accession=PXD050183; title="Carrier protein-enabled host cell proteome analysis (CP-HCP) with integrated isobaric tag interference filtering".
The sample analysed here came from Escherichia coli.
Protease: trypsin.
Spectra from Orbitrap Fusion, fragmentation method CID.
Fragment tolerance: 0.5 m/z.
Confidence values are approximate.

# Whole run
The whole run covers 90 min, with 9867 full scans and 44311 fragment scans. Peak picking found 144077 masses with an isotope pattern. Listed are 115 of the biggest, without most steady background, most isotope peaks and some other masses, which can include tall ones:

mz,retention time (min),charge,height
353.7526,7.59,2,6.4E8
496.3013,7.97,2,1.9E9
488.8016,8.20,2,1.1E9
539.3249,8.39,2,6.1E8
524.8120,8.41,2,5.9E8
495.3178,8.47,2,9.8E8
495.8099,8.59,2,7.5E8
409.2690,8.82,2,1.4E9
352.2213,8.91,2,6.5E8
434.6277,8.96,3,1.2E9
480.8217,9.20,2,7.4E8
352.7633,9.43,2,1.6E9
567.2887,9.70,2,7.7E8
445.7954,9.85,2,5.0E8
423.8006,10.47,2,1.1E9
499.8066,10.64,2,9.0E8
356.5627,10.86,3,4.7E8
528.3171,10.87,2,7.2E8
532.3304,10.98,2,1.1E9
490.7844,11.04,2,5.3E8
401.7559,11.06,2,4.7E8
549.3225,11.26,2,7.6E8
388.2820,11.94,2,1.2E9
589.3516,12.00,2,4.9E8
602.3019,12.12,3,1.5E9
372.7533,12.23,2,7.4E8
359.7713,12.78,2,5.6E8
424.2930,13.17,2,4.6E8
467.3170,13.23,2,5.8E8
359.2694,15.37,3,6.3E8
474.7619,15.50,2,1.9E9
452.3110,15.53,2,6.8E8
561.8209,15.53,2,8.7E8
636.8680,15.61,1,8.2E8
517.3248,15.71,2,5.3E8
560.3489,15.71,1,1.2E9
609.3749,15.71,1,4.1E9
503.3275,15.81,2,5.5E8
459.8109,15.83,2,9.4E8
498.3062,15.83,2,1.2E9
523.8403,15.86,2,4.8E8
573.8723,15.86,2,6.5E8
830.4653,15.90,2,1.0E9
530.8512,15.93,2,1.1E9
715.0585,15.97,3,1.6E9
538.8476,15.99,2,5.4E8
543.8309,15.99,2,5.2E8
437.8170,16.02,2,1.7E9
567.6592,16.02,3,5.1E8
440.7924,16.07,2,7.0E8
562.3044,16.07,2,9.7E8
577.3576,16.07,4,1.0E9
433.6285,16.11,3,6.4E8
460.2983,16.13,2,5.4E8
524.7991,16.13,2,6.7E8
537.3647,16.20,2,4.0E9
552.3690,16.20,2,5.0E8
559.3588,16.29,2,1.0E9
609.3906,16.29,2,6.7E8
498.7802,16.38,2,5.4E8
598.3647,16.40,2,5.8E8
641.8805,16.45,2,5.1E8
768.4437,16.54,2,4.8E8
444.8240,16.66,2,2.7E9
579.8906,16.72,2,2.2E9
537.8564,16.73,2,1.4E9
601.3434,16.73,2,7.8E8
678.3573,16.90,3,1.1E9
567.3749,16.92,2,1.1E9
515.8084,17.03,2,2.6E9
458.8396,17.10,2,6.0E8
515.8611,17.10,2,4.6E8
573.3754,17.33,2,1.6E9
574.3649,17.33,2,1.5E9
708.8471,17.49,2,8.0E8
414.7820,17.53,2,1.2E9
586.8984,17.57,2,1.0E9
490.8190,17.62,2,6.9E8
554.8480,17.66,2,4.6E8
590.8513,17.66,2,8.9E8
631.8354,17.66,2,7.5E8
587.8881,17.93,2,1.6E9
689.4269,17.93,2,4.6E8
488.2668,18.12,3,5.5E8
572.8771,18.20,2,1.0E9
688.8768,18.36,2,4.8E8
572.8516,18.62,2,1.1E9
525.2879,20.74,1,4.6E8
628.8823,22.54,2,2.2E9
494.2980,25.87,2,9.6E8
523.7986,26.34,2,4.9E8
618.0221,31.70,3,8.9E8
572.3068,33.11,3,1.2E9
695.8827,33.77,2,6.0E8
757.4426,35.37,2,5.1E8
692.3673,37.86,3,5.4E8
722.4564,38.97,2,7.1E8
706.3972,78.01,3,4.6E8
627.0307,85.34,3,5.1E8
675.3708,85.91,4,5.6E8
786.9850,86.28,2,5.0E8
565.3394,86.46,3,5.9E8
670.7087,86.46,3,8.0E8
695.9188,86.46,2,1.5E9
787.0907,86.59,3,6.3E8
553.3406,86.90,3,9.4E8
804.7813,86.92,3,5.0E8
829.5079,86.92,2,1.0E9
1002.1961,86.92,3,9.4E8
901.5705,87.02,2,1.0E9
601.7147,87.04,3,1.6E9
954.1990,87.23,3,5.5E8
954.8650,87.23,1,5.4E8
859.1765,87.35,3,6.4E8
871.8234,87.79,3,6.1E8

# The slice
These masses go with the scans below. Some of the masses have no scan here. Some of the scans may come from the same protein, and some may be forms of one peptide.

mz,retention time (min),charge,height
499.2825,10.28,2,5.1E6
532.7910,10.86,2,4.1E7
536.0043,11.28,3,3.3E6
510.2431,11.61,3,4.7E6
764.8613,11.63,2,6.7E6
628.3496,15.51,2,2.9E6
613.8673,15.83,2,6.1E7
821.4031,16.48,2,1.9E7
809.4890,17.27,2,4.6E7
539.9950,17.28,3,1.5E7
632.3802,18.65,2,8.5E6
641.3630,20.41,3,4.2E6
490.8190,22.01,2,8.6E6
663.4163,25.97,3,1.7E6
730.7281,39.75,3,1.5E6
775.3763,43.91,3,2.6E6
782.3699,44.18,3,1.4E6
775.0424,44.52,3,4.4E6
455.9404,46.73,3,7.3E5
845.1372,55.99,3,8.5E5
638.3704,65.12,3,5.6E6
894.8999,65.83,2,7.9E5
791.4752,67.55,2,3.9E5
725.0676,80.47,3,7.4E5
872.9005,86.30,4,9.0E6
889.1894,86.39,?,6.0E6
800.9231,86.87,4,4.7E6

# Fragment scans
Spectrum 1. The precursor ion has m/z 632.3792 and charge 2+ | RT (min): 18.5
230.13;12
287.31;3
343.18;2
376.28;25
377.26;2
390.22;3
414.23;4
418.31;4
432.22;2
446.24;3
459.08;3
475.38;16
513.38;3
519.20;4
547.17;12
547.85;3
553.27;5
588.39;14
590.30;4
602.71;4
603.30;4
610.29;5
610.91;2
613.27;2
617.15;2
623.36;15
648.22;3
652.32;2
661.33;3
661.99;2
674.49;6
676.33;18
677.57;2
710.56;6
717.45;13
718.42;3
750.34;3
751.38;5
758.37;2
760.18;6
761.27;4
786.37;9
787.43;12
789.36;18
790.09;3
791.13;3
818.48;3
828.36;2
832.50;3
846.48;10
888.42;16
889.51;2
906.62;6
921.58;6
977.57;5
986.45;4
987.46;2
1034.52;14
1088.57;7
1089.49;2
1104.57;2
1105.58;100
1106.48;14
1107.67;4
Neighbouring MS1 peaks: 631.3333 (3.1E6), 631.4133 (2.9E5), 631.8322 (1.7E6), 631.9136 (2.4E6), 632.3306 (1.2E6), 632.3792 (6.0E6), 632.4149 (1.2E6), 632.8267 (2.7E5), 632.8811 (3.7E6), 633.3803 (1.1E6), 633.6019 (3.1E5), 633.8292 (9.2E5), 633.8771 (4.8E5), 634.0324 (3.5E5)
Possible identities:
1) [+229.1629]-GMEEIVK[+229.1629] (very high, 99%)
From: Hydrogenase-2 large chain (hybC, P0ACE1)
Ion assignments:
b1+ 287.31
y1+ 376.28
y1+ isotope 377.26
a2+ 390.22
b2+ 418.31
y2+ 475.38
a3+ 519.20
b3+ 547.17
y3+ 588.39
parent-H2O++ 623.36
b4+ 676.33
y4+ 717.45
y4+ isotope 718.42
b5+ 789.36
y5+ 846.48
b6+ 888.42
b6+ isotope 889.51
y6+ 977.57

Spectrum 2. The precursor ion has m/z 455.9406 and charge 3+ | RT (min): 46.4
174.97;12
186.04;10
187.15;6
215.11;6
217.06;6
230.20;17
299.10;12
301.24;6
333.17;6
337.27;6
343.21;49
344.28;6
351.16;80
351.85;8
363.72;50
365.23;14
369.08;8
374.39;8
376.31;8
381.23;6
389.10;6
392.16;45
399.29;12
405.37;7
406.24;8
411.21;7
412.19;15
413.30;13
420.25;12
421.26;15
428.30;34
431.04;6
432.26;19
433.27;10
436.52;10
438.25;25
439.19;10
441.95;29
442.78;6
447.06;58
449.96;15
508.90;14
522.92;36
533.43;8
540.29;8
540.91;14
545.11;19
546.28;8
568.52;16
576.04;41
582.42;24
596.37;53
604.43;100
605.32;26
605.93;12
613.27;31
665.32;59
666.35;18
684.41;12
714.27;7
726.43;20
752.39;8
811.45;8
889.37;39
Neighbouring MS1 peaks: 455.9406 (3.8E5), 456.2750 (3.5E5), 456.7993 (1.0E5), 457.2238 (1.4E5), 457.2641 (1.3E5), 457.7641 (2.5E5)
Possible identities:
1) [+229.1629]-AMLRPFVFR (very high, 99%)
From: Bifunctional glutamine synthetase adenylyltransferase/adenylyl-removing enzyme (glnE, Q8XBM3)
Ion assignments:
y1+ 174.97
b1+ 301.24
y5++ 333.17
b4++ 351.16
y6++ 411.21
y3+ 421.26
b2+ 432.26
parent-H2O+++ 449.96
b7++ 522.92
y8++ 533.43
y4+ 568.52
b8++ 596.37
y5+ 665.32
y5+ isotope 666.35

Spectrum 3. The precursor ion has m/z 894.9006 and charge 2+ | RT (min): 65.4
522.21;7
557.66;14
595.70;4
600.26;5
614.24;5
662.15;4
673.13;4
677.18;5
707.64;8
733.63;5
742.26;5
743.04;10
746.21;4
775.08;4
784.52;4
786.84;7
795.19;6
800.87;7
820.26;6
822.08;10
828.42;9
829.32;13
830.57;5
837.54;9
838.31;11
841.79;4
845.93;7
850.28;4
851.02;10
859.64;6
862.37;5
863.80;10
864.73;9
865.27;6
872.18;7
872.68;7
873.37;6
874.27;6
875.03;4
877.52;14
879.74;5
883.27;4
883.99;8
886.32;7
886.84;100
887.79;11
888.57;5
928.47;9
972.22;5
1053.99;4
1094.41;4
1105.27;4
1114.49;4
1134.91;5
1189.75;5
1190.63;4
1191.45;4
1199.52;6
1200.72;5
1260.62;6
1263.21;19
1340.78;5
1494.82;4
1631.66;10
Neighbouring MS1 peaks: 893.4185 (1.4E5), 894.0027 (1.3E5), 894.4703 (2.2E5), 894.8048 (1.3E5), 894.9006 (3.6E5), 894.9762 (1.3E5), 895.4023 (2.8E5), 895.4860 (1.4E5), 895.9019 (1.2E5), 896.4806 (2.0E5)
Possible identities: unknown

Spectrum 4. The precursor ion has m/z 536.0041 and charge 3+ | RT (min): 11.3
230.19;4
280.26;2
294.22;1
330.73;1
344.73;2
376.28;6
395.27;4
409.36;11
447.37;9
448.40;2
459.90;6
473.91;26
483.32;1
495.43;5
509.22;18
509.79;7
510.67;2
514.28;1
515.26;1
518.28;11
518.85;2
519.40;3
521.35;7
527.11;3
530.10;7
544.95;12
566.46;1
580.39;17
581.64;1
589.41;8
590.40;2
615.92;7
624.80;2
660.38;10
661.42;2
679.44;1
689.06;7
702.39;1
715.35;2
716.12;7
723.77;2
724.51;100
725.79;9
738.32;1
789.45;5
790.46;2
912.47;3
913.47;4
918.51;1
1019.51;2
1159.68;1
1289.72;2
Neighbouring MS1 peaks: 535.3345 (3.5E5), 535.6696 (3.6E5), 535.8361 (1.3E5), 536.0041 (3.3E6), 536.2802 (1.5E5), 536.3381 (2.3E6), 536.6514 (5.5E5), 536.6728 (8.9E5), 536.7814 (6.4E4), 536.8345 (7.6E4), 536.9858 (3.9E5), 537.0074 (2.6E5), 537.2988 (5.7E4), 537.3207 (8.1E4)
Possible identities:
1) [+229.1629]-K[+229.1629]TEEAAAAK[+229.1629] (very high, 99%)
From: ATP-binding protein Uup (uup, P43672)
Ion assignments:
b2++ 344.73
y1+ 376.28
y6++ 395.27
b3++ 409.36
y2+ 447.37
y2+ isotope 448.40
y7++ 459.90
b4++ 473.91
b5++ 509.22
y3+ 518.28
parent-H2O+++ 530.10
b6++ 544.95
b7++ 580.39
y4+ 589.41
y4+ isotope 590.40
b8++ 615.92
y5+ 660.38
y5+ isotope 661.42
y6+ 789.45
y6+ isotope 790.46
y7+ 918.51
y8+ 1019.51
b7+ 1159.68

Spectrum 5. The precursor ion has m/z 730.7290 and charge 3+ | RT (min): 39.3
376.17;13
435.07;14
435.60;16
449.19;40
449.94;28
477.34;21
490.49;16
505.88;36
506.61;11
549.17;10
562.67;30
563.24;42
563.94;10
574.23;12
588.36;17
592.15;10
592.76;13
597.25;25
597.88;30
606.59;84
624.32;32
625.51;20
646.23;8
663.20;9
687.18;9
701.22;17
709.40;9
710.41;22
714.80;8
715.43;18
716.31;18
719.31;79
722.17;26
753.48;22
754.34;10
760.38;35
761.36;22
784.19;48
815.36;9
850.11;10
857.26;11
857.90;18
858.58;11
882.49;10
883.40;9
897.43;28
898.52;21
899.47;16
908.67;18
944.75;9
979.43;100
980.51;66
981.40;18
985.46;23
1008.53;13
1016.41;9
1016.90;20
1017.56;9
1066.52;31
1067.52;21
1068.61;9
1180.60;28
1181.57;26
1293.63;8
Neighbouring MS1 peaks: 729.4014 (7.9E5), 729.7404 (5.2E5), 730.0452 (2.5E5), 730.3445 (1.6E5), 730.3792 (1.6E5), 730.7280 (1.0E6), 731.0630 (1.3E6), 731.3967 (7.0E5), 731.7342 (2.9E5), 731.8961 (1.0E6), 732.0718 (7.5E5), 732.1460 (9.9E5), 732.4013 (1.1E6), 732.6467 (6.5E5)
Possible identities:
1) [+229.1629]-GVSTWHLNSPEEFTK[+229.1629] (very high, 99%)
From: Hydrogenase-2 large chain (hybC, P0ACE1)
Ion assignments:
y1+ 376.17
b6++ 449.19
y2+ 477.34
b7++ 505.88
b8++ 563.24
b4+ 574.23
b9++ 606.59
y3+ 624.32
b11-H2O++ 710.41
y10++ 716.31
b11++ 719.31
y4+ 753.48
y4+ isotope 754.34
b5+ 760.38
b5+ isotope 761.36
b12++ 784.19
b13++ 857.90
y5+ 882.49
b6+ 897.43
y6+ 979.43
y6+ isotope 980.51
y7+ 1066.52
y7+ isotope 1067.52
y8+ 1180.60
y8+ isotope 1181.57
y9+ 1293.63

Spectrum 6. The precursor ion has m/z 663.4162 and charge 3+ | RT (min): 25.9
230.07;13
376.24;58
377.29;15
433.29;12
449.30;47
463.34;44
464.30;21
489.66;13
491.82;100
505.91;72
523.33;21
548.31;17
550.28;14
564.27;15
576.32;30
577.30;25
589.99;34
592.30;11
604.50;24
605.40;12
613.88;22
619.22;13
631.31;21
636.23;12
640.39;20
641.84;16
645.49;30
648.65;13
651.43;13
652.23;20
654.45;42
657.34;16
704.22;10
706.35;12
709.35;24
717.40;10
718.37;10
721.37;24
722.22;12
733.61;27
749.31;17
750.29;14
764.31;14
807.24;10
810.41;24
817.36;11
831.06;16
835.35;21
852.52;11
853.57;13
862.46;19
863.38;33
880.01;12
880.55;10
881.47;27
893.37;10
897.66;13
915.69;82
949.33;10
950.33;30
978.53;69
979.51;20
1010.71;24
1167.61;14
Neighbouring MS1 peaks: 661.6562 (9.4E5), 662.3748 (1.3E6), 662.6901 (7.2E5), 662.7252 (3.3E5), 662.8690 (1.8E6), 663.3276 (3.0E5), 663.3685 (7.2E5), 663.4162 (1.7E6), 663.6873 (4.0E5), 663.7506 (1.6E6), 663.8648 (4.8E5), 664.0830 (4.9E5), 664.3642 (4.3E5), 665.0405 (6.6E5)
Possible identities:
1) [+229.1629]-VK[+229.1629]PNIPATGEFK[+229.1629] (very high, 99%)
From: Hydrogenase-2 large chain (hybC, P0ACE1)
Ion assignments:
y1+ 376.24
y1+ isotope 377.29
b4++ 449.30
y7++ 489.66
b5++ 505.91
y2+ 523.33
b7++ 589.99
b8++ 640.39
y3+ or y10++ 652.23
parent-H2O+++ 657.34
y4+ 709.35
b10++ 733.61
b11++ 807.24
y5+ 810.41
b4-NH3+ 880.55
y6+ 881.47
b4+ 897.66
y7+ 978.53
y7+ isotope 979.51
b5+ 1010.71

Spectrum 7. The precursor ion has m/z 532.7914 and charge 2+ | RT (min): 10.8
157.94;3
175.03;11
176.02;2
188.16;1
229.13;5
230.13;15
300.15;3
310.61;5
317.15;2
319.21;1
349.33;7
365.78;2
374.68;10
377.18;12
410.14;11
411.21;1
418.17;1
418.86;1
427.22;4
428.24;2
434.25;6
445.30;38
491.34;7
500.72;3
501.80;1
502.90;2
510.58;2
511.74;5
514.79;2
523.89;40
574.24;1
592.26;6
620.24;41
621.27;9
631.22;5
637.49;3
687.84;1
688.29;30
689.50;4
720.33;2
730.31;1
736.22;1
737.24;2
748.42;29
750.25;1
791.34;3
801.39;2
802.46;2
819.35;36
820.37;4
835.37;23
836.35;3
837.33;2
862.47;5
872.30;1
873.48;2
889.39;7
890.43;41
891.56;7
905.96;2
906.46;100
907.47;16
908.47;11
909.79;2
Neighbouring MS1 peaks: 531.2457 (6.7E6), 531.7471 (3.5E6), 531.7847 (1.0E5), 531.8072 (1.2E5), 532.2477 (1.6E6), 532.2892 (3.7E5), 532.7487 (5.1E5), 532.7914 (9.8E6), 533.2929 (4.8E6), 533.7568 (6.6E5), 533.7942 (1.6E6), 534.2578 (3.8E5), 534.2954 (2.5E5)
Possible identities:
1) [+229.1629]-FGGEQAAR (very high, 99%)
From: Succinate dehydrogenase flavoprotein subunit (sdhA, P0AC43)
Ion assignments:
y1+ 175.03
y2-NH3+ 229.13
y3-NH3+ 300.15
y3+ 317.15
a1+ 349.33
b1+ 377.18
y4-H2O+ 427.22
b2+ 434.25
y4+ 445.30
b3+ 491.34
parent-H2O++ 523.89
a4+ 592.26
b4+ 620.24
b4+ isotope 621.27
y6+ 631.22
y7+ 688.29
a5+ 720.33
b5+ 748.42
a6+ 791.34
b6-H2O+ 801.39
b6-NH3+ 802.46
b6+ 819.35
b6+ isotope 820.37
a7+ 862.47
b7+ 890.43
b7+ isotope 891.56

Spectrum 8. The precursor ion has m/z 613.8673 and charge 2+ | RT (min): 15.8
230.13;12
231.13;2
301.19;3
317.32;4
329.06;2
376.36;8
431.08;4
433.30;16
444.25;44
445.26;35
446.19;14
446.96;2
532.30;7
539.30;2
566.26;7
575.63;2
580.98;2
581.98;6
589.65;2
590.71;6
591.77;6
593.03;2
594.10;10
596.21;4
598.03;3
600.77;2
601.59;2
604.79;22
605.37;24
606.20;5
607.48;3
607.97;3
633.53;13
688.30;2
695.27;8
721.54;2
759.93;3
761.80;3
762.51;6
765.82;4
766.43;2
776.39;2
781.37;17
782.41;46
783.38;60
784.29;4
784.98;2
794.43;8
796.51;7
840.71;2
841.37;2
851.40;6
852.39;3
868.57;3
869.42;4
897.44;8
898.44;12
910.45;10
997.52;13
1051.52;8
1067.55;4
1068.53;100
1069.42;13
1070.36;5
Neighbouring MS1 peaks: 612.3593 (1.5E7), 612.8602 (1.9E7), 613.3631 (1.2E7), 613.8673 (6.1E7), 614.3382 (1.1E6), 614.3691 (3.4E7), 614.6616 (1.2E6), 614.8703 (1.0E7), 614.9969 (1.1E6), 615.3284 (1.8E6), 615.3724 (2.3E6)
Possible identities:
1) [+229.1629]-SNYTVGK[+229.1629] (very high, 99%)
From: L-asparaginase 2 (ansB, P00805)
Ion assignments:
y1+ 376.36
y2+ 433.30
y3+ 532.30
a3+ 566.26
b3+ 594.10
parent-H2O++ 604.79
y4+ 633.53
b4+ 695.27
b5-H2O+ 776.39
b5+ 794.43
y5+ 796.51
b6+ 851.40
b6+ isotope 852.39
y6+ 910.45

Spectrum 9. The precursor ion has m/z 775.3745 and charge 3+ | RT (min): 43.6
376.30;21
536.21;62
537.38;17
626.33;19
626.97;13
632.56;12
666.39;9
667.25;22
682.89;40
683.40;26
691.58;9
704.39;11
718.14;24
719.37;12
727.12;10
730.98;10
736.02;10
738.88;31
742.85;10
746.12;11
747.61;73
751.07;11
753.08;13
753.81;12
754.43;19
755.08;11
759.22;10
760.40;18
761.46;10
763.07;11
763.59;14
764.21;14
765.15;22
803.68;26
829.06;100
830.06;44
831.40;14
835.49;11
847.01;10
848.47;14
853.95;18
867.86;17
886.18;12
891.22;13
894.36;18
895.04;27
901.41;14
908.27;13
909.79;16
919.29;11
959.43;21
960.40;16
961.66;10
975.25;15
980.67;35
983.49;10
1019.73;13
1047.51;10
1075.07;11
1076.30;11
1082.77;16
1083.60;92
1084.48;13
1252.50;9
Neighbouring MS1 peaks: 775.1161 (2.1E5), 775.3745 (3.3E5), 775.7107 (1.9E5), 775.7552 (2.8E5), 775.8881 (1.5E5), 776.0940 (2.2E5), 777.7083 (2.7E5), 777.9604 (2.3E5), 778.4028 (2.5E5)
Possible identities:
1) [+229.1629]-GSDYIGDQDAIEYMC[+57.0215]K[+229.1629] with an M+1 precursor (high, 90%)
From: Succinate dehydrogenase flavoprotein subunit (sdhA, P0AC43)
Ion assignments:
y1+ 376.30
y2+ 536.21
y2+ isotope 537.38
b10++ 626.33
y3+ 667.25
b11++ 682.89
b12++ 747.61
b5+ 765.15
b13++ 829.06
b14++ 894.36
b7-H2O+ 919.29
y5+ 959.43
y5+ isotope 960.40
y14++ 975.25

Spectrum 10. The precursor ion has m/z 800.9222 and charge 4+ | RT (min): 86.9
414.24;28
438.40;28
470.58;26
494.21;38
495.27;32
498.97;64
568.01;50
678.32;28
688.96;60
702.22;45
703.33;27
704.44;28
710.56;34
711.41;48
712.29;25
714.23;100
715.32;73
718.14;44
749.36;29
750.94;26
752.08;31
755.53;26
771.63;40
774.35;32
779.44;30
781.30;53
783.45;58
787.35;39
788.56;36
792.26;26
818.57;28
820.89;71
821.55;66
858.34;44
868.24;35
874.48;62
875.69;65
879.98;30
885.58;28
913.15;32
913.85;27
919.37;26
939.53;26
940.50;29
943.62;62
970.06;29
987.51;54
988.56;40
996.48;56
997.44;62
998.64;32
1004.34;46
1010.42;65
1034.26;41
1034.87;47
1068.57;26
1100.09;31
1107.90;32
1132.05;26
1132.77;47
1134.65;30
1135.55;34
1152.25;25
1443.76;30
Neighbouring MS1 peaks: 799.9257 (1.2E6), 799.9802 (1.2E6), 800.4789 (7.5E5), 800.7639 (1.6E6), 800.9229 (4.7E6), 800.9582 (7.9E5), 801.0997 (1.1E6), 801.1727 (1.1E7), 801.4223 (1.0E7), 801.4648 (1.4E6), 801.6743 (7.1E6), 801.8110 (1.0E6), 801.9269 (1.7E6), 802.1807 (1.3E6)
Possible identities:
1) [+229.1629]-AIPTVYLFQNGQPVDGFQGPQPEEAIR (very high, 99%)
From: Chaperedoxin (cnoX, P77395)
Ion assignments:
b2+ 414.24
b5+ 711.41
b5+ isotope 712.29
y6+ 714.23
y15++ or b13-H2O++ 820.89
b6+ 874.48
b14++ 879.98
y17++ 913.15
y8+ 939.53
y18++ 970.06
b7+ 987.51
b7+ isotope 988.56
y9+ 996.48
y19++ 1034.26
y20++ 1107.90
b19++ 1132.05
b8+ 1134.65
y13+ 1443.76

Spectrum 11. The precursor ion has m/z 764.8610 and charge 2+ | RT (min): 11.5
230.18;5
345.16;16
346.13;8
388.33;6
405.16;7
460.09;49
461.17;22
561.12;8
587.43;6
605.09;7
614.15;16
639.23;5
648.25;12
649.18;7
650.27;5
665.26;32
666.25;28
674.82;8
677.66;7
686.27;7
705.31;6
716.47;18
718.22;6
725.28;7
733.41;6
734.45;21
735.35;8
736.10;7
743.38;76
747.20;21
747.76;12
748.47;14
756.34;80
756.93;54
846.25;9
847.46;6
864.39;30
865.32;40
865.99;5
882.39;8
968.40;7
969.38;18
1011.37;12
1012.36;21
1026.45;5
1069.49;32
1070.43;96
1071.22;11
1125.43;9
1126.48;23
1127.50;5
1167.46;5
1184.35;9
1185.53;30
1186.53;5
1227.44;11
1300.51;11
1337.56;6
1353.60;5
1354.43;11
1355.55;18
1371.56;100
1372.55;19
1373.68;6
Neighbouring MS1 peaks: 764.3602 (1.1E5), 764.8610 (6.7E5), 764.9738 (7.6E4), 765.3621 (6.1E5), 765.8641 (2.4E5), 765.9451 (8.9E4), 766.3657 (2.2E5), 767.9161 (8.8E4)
Possible identities:
1) [+229.1629]-DDTSSEFNTQR (very high, 99%)
From: Succinate dehydrogenase flavoprotein subunit (sdhA, P0AC43)
Ion assignments:
b1+ 345.16
b2+ 460.09
b3+ 561.12
b4+ 648.25
y5+ 665.26
b6-H2O+ 846.25
b6+ 864.39
y8+ 968.40
b7+ 1011.37
y9+ 1069.49
b8+ 1125.43
y10-NH3+ 1167.46
y10+ 1184.35
b10-NH3+ 1337.56
b10+ 1354.43

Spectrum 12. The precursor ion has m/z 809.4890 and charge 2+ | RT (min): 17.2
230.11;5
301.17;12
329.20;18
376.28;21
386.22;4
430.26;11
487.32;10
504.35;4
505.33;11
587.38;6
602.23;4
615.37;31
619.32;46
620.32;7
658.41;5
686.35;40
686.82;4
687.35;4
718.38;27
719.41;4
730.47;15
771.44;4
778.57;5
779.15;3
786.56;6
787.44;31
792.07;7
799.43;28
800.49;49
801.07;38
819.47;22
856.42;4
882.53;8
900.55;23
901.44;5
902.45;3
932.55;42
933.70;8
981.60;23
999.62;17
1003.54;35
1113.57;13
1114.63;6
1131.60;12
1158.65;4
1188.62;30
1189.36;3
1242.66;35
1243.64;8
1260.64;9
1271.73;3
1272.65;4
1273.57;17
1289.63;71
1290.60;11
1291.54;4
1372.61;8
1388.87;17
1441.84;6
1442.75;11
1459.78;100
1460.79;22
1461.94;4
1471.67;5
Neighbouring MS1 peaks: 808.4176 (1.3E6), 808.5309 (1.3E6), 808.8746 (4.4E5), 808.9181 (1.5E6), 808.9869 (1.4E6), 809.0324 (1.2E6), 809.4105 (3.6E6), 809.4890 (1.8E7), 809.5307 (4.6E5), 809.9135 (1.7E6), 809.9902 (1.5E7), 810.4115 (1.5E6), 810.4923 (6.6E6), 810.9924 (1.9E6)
Possible identities:
1) [+229.1629]-VTGQALTVNEK[+229.1629] (very high, 99%)
From: Succinate dehydrogenase flavoprotein subunit (sdhA, P0AC43)
Ion assignments:
a1+ 301.17
b1+ 329.20
y1+ 376.28
b2+ 430.26
b3+ 487.32
y2+ 505.33
a4+ 587.38
y3-NH3+ 602.23
b4+ 615.37
y3+ 619.32
y3+ isotope 620.32
a5+ 658.41
b5+ 686.35
y4+ 718.38
y4+ isotope 719.41
a6+ 771.44
b6+ 799.43
parent-H2O++ 800.49
y5+ 819.47
b7-H2O+ 882.53
b7+ 900.55
b7+ isotope 901.44
y6+ 932.55
y6+ isotope 933.70
b8-H2O+ 981.60
b8+ 999.62
y7+ 1003.54
b9+ 1113.57
y8+ 1131.60
y9+ 1188.62
b10+ 1242.66
b10+ isotope 1243.64
y10-H2O+ 1271.73
y10-NH3+ 1272.65
y10+ 1289.63
y10+ isotope 1290.60

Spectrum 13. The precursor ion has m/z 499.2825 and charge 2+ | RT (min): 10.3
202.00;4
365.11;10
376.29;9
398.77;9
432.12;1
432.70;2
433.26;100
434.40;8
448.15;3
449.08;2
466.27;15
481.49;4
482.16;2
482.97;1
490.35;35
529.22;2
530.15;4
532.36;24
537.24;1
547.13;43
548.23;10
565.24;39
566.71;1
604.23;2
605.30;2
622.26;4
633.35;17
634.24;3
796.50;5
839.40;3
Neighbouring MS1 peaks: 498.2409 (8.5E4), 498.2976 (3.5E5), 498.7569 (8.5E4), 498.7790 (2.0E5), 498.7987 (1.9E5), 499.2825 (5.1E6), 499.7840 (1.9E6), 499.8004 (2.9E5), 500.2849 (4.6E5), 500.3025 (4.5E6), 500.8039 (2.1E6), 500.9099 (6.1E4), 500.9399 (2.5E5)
Compared with scan 8, this peptide measures about 229.17 Da lighter. The peaks in common include scan 8's y1+, y2+, y3+, y4+ and y5+. Shifted by that mass: that scan's b3+ to 365.11, b4+ to 466.27, b5+ to 565.24, b6+ to 622.26.
Possible identities:
1) SNYTVGK[+229.1629] (very high, 99%)
From: L-asparaginase 2 (ansB, P00805)
Ion assignments:
b2+ 202.00
b3+ 365.11
y1+ 376.29
y5++ 398.77
y2+ 433.26
y2+ isotope 434.40
b4-H2O+ 448.15
b4+ 466.27
parent-H2O++ 490.35
y3+ 532.36
b5+ 565.24
b6-H2O+ 604.23
b6+ 622.26
y4+ 633.35
y4+ isotope 634.24
y5+ 796.50

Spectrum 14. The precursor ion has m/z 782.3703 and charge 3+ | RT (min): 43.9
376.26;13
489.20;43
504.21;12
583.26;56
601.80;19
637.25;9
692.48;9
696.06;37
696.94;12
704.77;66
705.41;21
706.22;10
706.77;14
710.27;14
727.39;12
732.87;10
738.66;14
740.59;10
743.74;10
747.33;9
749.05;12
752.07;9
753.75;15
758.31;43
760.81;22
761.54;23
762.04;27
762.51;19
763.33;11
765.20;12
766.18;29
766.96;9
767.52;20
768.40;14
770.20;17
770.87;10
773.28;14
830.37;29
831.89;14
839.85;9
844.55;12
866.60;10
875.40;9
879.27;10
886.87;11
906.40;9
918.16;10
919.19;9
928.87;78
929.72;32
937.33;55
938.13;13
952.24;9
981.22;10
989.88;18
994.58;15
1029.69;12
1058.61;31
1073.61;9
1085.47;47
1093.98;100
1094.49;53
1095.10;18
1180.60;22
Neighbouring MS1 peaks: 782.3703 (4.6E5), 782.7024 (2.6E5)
Possible identities:
1) [+229.1629]-GSDYIGDQDAIEYMC[+57.0215]K[+229.1629] + a sodium ion in place of a proton (+21.982 Da) (site open) (high, 90%)
From: Succinate dehydrogenase flavoprotein subunit (sdhA, P0AC43)
Ion assignments:
y1+ 376.26
b3+ 489.20
y7++ 583.26
y9++ 704.77
b5-H2O+ 747.33
b12++ 758.31
y4+ 830.37
b13++ 839.85
y13++ 928.87
b7+ 937.33
y6+ 1094.49

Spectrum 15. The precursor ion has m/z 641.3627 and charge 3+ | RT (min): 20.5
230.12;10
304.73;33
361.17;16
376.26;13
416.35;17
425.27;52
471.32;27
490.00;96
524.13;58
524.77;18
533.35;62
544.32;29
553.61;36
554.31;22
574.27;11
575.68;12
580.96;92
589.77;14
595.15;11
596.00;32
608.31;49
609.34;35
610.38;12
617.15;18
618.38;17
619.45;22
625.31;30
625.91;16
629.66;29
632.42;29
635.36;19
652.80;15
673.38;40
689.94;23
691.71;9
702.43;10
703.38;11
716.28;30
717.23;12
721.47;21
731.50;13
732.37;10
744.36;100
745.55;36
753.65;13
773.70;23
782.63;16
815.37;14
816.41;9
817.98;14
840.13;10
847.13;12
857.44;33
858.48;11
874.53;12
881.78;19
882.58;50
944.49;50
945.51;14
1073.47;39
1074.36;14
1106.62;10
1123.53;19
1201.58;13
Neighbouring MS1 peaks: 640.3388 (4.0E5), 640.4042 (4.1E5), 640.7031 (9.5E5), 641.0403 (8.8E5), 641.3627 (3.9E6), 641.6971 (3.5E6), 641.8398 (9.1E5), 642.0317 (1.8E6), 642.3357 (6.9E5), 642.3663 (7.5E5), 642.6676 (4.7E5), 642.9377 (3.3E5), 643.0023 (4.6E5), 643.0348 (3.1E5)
Possible identities:
1) [+229.1629]-AGLHLQESIAEQGALR (very high, 99%)
From: Succinate dehydrogenase flavoprotein subunit (sdhA, P0AC43)
Ion assignments:
b4++ 304.73
b5++ 361.17
y4+ or b6-H2O++ 416.35
b6++ 425.27
b3+ 471.32
b7++ 490.00
b8++ 533.35
y5+ 544.32
b9-H2O++ 580.96
b9++ 589.77
b4+ 608.31
b10++ 625.31
parent-H2O+++ 635.36
y6+ 673.38
b11++ 689.94
b5-H2O+ 703.38
b5+ 721.47
y7+ 744.36
y7+ isotope 745.55
b13++ 782.63
b14++ 817.98
y8+ 857.44
y8+ isotope 858.48
b15++ 874.53
y9+ 944.49
y9+ isotope 945.51
y10+ 1073.47
y10+ isotope 1074.36
y11+ 1201.58

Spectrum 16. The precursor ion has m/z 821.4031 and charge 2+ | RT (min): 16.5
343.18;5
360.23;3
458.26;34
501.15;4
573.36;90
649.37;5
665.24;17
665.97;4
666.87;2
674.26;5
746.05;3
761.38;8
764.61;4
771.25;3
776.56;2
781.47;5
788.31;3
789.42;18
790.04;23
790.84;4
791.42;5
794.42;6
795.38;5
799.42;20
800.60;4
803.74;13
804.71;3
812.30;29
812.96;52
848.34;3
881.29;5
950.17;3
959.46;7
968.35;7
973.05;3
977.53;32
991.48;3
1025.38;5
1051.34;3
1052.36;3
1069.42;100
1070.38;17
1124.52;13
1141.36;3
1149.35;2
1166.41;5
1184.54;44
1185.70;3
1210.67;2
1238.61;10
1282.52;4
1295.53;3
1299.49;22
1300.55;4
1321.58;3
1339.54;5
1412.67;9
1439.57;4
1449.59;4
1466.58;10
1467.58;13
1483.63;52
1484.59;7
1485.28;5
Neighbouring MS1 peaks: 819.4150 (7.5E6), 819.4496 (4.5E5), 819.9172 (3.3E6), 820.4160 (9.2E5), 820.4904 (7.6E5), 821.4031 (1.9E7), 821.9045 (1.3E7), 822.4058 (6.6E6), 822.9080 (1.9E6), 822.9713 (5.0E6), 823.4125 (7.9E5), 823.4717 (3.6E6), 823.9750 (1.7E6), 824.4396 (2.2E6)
Relative to scan 11, this peptide measures about 113.08 Da heavier. Shared peaks include scan 11's y5+, y8+, y9+ and y10+. Shifted by that mass: that scan's b1+ to 458.26 (b2+ here), b2+ to 573.36 (b3+ here), b3+ to 674.26 (b4+ here), b4+ to 761.38 (b5+ here), b6+ to 977.53 (b7+ here).
Possible identities:
1) [+229.1629]-LDDTSSEFNTQR (very high, 99%)
From: Succinate dehydrogenase flavoprotein subunit (sdhA, P0AC43)
Ion assignments:
b1+ 343.18
b2+ 458.26
y4-NH3+ 501.15
b3+ 573.36
y5+ 665.24
b4+ 674.26
b5+ 761.38
y6+ 794.42
parent-H2O++ 812.30
b6+ 848.34
y7+ 881.29
b7-H2O+ 959.46
y8+ 968.35
b7+ 977.53
y9-H2O+ 1051.34
y9+ 1069.42
y9+ isotope 1070.38
b8+ 1124.52
y10-H2O+ 1166.41
y10+ 1184.54
y10+ isotope 1185.70
b9+ 1238.61
y11-NH3+ 1282.52
y11+ 1299.49
y11+ isotope 1300.55
b10-H2O+ 1321.58
b10+ 1339.54
b11-H2O+ 1449.59
b11+ 1467.58

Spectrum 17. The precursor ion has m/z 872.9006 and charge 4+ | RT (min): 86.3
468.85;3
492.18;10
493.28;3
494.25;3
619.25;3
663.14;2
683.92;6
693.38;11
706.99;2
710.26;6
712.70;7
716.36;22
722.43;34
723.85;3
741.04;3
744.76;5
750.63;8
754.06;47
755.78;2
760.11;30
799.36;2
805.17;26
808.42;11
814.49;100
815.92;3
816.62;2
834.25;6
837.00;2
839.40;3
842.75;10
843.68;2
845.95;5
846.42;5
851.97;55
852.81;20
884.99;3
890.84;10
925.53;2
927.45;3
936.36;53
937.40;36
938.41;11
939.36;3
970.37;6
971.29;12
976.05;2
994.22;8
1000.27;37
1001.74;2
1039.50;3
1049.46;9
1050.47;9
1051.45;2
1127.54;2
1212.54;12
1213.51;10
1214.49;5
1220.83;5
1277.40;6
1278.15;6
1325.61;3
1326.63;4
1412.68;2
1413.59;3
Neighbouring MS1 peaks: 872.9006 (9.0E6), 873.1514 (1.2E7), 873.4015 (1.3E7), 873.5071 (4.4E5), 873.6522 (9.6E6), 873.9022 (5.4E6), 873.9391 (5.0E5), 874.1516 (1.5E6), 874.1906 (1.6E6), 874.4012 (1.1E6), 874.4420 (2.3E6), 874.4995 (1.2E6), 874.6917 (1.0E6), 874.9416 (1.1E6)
Possible identities:
1) [+229.1629]-FDFPDRDDENWLC[+57.0215]HSLYLPESESMTR (very high, 99%)
From: Succinate dehydrogenase flavoprotein subunit (sdhA, P0AC43)
Ion assignments:
y8++ 468.85
b2+ 492.18
b2+ isotope 493.28
b8++ 619.25
b9++ 683.92
y6-NH3+ or b14+++ 693.38
y12++ 706.99
y6+ 710.26
b15+++ 722.43
b17+++ 814.49
y7+ 839.40
b18+++ 851.97
b12++ 890.84
y8+ 936.36
y8+ isotope 937.40
b13++ 970.37
y24+++ 1000.27
y9+ 1049.46
y10+ 1212.54
y10+ isotope 1213.51
y12+ 1412.68

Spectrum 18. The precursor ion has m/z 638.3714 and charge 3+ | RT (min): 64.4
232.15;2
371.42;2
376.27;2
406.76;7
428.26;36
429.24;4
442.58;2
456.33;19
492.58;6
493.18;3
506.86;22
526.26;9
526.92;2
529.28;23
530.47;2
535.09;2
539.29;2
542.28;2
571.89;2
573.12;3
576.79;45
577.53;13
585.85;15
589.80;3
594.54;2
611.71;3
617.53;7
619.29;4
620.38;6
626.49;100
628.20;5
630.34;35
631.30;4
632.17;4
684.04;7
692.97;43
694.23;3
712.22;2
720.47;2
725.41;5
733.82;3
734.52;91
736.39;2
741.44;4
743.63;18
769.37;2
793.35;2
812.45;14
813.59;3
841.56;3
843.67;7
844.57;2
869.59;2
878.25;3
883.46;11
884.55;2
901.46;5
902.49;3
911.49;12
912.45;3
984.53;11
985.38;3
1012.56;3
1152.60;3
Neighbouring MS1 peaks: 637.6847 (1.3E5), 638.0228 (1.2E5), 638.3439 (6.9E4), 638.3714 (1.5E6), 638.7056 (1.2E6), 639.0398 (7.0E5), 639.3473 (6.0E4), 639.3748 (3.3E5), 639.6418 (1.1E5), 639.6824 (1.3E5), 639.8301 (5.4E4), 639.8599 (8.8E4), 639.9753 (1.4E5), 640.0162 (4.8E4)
Possible identities:
1) [+229.1629]-ELTPAAVTGTLTTPVGR (very high, 99%)
From: Aspartate-semialdehyde dehydrogenase (asd, P0A9R0)
Ion assignments:
y2+ 232.15
y4+ 428.26
y4+ isotope 429.24
b7++ 456.33
b8++ 506.86
b9-H2O++ 526.26
y5+ 529.28
y5+ isotope 530.47
b10-H2O++ 576.79
b10++ 585.85
y6+ 630.34
y6+ isotope 631.30
b12++ 692.97
y7-H2O+ 725.41
b13-H2O++ 734.52
b5+ 741.44
b13++ 743.63
b6+ 812.45
b6+ isotope 813.59
b15++ 841.56
y9-H2O+ or a7+ 883.46
y9+ 901.46
y9+ isotope 902.49
b7+ 911.49
b7+ isotope 912.45
y10-H2O+ or a8+ 984.53
b8+ 1012.56
b10-H2O+ 1152.60

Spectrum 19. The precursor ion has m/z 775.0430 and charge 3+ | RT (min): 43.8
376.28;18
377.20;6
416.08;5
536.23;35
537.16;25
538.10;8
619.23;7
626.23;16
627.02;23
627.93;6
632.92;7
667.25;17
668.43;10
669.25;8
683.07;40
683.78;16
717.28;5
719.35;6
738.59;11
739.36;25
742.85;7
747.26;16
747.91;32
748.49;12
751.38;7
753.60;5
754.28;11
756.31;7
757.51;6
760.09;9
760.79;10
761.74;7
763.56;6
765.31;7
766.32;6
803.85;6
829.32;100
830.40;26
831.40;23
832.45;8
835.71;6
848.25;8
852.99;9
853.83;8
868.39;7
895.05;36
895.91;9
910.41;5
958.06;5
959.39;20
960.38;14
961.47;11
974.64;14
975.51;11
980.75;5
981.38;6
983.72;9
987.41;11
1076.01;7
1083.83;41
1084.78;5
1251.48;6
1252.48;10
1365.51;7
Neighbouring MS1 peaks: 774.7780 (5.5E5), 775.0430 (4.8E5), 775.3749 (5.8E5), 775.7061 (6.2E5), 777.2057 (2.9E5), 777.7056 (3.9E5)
Compared with scan 14, this peptide measures about 21.98 Da lighter. The peaks in common include scan 14's y1+ and y4+. Shifted by that mass, divided by the ion's charge: that scan's b13++ to 829.32.
Possible identities:
1) [+229.1629]-GSDYIGDQDAIEYMC[+57.0215]K[+229.1629] (very high, 99%)
From: Succinate dehydrogenase flavoprotein subunit (sdhA, P0AC43)
Ion assignments:
y1+ 376.28
y1+ isotope 377.20
y2+ 536.23
b10++ 626.23
y3+ 667.25
b11++ 683.07
b12-H2O++ 738.59
b12++ or b5-H2O+ 747.26
y10++ 751.38
b5+ 765.31
b13++ 829.32
y4+ 830.40
y5+ 959.39
y5+ isotope 960.38
b15++ 974.64
b10+ 1251.48

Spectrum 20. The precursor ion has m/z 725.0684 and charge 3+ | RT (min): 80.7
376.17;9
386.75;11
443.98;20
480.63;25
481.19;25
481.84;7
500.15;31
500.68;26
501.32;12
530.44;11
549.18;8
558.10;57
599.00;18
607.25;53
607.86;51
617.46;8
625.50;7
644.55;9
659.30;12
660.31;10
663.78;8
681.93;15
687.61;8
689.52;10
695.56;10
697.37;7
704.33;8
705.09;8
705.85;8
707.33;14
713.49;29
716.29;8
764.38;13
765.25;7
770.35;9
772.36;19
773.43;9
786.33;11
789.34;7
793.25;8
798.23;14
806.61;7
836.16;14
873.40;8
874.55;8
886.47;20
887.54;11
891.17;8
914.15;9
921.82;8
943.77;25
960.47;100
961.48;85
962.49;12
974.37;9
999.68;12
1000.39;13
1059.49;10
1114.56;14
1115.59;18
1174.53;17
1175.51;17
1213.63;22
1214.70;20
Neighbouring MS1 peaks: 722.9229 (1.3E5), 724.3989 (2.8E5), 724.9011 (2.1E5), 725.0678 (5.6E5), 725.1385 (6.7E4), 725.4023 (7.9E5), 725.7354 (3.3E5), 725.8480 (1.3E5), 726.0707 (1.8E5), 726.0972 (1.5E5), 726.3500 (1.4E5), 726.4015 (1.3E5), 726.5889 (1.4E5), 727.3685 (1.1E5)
Possible identities:
1) [+229.1629]-AAESALNIDVPVNAQYIR (very high, 99%)
From: Hydrogenase-2 large chain (hybC, P0ACE1)
Ion assignments:
y9++ 530.44
b9++ 558.10
b10++ 607.25
y11++ 644.55
b5+ 659.30
y6+ 764.38
y6+ isotope 765.25
b6+ 772.36
b6+ isotope 773.43
y14++ 793.25
b14++ 798.23
b7+ 886.47
b7+ isotope 887.54
b16++ 943.77
y8+ 960.47
y9+ 1059.49
b9+ 1114.56
y10+ 1174.53
b10+ 1213.63
b10+ isotope 1214.70

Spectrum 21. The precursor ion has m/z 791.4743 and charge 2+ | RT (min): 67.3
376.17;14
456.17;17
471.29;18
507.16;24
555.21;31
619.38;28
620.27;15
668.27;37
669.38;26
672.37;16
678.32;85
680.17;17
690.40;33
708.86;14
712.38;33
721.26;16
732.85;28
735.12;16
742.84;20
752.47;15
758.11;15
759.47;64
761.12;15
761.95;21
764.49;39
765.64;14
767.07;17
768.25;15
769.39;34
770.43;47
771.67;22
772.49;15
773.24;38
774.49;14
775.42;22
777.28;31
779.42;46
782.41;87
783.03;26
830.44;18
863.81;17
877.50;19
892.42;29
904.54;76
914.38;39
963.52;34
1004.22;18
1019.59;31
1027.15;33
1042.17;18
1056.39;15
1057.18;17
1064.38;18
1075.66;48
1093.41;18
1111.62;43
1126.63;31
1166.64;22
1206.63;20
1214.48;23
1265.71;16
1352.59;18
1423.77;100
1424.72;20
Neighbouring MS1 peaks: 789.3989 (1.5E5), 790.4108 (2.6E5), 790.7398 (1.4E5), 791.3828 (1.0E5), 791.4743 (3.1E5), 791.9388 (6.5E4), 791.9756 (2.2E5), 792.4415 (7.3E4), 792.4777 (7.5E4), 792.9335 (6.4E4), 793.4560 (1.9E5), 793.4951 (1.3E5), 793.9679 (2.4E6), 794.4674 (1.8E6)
Possible identities:
1) [+229.1629]-SVFDTLATAAK[+229.1629] (very high, 99%)
From: L-asparaginase 2 (ansB, P00805)
Ion assignments:
y1+ 376.17
y4+ 619.38
y4+ isotope 620.27
y5-H2O+ 672.37
b4+ 678.32
y5+ 690.40
b5+ 779.42
parent-H2O++ 782.41
b6+ 892.42
y7+ 904.54
b7+ 963.52
y8+ 1019.59
y9+ 1166.64
b10+ 1206.63
y10+ 1265.71

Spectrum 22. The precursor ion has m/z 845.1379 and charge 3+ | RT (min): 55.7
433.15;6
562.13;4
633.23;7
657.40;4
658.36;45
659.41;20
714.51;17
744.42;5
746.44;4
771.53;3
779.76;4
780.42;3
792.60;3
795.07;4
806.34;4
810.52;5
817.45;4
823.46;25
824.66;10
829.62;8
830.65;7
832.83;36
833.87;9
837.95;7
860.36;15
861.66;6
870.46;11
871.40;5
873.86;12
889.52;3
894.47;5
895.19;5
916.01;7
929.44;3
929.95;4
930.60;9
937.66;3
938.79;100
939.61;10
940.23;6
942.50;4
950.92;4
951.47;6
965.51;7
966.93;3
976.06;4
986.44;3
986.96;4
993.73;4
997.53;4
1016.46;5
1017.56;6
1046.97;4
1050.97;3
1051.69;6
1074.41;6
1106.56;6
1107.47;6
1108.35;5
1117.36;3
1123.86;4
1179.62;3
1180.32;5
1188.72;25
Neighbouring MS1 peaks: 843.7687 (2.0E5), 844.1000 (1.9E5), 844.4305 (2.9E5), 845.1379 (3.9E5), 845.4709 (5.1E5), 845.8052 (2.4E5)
Possible identities:
1) [+229.1629]-AELDPDK[+229.1629]TVMDNLAEGK[+229.1629] (very high, 99%)
From: ATP-binding protein Uup (uup, P43672)
Ion assignments:
y2+ 433.15
y3+ 562.13
y4+ 633.23
b4+ 658.36
b4+ isotope 659.41
b9++ 714.51
y5+ 746.44
y11-H2O++ 823.46
y11++ 832.83
y6+ 860.36
b6+ 870.46
b6+ isotope 871.40
y13++ 938.79
y8+ 1106.56

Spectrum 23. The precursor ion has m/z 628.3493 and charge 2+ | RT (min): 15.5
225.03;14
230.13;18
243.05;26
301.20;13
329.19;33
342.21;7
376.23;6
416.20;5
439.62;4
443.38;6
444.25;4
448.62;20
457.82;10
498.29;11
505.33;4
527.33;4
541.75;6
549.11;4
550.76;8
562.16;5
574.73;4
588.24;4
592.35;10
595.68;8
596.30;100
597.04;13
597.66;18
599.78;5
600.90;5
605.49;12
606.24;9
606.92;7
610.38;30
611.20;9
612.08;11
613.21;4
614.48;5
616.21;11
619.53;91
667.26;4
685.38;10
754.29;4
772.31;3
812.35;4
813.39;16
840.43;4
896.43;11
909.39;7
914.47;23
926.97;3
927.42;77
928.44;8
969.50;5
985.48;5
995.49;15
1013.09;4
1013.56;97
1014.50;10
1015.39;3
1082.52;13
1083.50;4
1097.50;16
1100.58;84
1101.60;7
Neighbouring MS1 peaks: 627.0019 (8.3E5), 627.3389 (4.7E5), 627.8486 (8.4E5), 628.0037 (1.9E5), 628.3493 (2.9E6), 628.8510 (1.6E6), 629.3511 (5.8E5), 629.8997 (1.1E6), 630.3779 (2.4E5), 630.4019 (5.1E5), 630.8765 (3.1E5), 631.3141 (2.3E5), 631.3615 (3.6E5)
Possible identities:
1) [+229.1629]-VPTGTQTVSH (very high, 99%)
From: Nucleoside permease NupG (nupG, P0AFF4)
Ion assignments:
y2-H2O+ 225.03
y2+ 243.05
a1+ 301.20
b1+ 329.19
y3+ 342.21
b3+ 527.33
parent-H2O++ 619.53
b5+ 685.38
y8-H2O+ 812.35
b6+ 813.39
b7-H2O+ 896.43
y9-H2O+ 909.39
b7+ 914.47
y9+ 927.42
y9+ isotope 928.44
b8-H2O+ 995.49
b8+ 1013.56
b8+ isotope 1014.50
b9-H2O+ 1082.52
b9+ 1100.58
b9+ isotope 1101.60

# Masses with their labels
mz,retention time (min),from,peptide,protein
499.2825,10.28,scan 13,SNYTVGK[+229.1629],ansB
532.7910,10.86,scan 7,[+229.1629]-FGGEQAAR,sdhA
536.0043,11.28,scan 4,[+229.1629]-K[+229.1629]TEEAAAAK[+229.1629],uup
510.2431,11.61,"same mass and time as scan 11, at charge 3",[+229.1629]-DDTSSEFNTQR,sdhA
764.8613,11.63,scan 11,[+229.1629]-DDTSSEFNTQR,sdhA
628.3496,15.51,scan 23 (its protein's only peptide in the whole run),[+229.1629]-VPTGTQTVSH,nupG (rests on one peptide)
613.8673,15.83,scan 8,[+229.1629]-SNYTVGK[+229.1629],ansB
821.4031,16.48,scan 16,[+229.1629]-LDDTSSEFNTQR,sdhA
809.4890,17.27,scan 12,[+229.1629]-VTGQALTVNEK[+229.1629],sdhA
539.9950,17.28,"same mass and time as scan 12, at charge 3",[+229.1629]-VTGQALTVNEK[+229.1629],sdhA
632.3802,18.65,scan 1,[+229.1629]-GMEEIVK[+229.1629],hybC
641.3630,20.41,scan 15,[+229.1629]-AGLHLQESIAEQGALR,sdhA
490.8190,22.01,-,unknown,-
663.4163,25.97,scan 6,[+229.1629]-VK[+229.1629]PNIPATGEFK[+229.1629],hybC
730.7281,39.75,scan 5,[+229.1629]-GVSTWHLNSPEEFTK[+229.1629],hybC
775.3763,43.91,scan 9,[+229.1629]-GSDYIGDQDAIEYMC[+57.0215]K[+229.1629] with an M+1 precursor,sdhA
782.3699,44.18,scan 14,"[+229.1629]-GSDYIGDQDAIEYMC[+57.0215]K[+229.1629] plus a sodium ion in place of a proton (+21.982 Da), site not determined",sdhA
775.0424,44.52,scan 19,[+229.1629]-GSDYIGDQDAIEYMC[+57.0215]K[+229.1629],sdhA
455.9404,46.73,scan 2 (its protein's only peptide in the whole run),[+229.1629]-AMLRPFVFR,glnE (rests on one peptide)
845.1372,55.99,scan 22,[+229.1629]-AELDPDK[+229.1629]TVMDNLAEGK[+229.1629],uup
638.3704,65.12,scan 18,[+229.1629]-ELTPAAVTGTLTTPVGR,asd
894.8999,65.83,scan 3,unknown,-
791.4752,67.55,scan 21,[+229.1629]-SVFDTLATAAK[+229.1629],ansB
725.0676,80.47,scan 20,[+229.1629]-AAESALNIDVPVNAQYIR,hybC
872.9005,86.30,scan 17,[+229.1629]-FDFPDRDDENWLC[+57.0215]HSLYLPESESMTR,sdhA
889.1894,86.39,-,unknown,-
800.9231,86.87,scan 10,[+229.1629]-AIPTVYLFQNGQPVDGFQGPQPEEAIR,cnoX

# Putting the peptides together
- Scans 1, 5, 6 and 20: 4 peptides of Hydrogenase-2 large chain (hybC, P0ACE1). These scans cover residues 40-46, 75-92, 136-150 and 459-470 of its 567 residues.
- Scans 4 and 22: 2 peptides of ATP-binding protein Uup (uup, P43672). These scans cover residues 392-408 and 543-551 of its 635 residues.
- Scans 7, 9, 11, 12, 14, 15, 16, 17 and 19: 7 peptides of Succinate dehydrogenase flavoprotein subunit (sdhA, P0AC43). These scans cover residues 75-90, 126-133, 364-374, 415-430, 499-510 and 543-568 of its 588 residues.
- Scans 8, 13 and 21: 2 peptides of L-asparaginase 2 (ansB, P00805). These scans cover residues 45-51 and 274-284 of its 348 residues.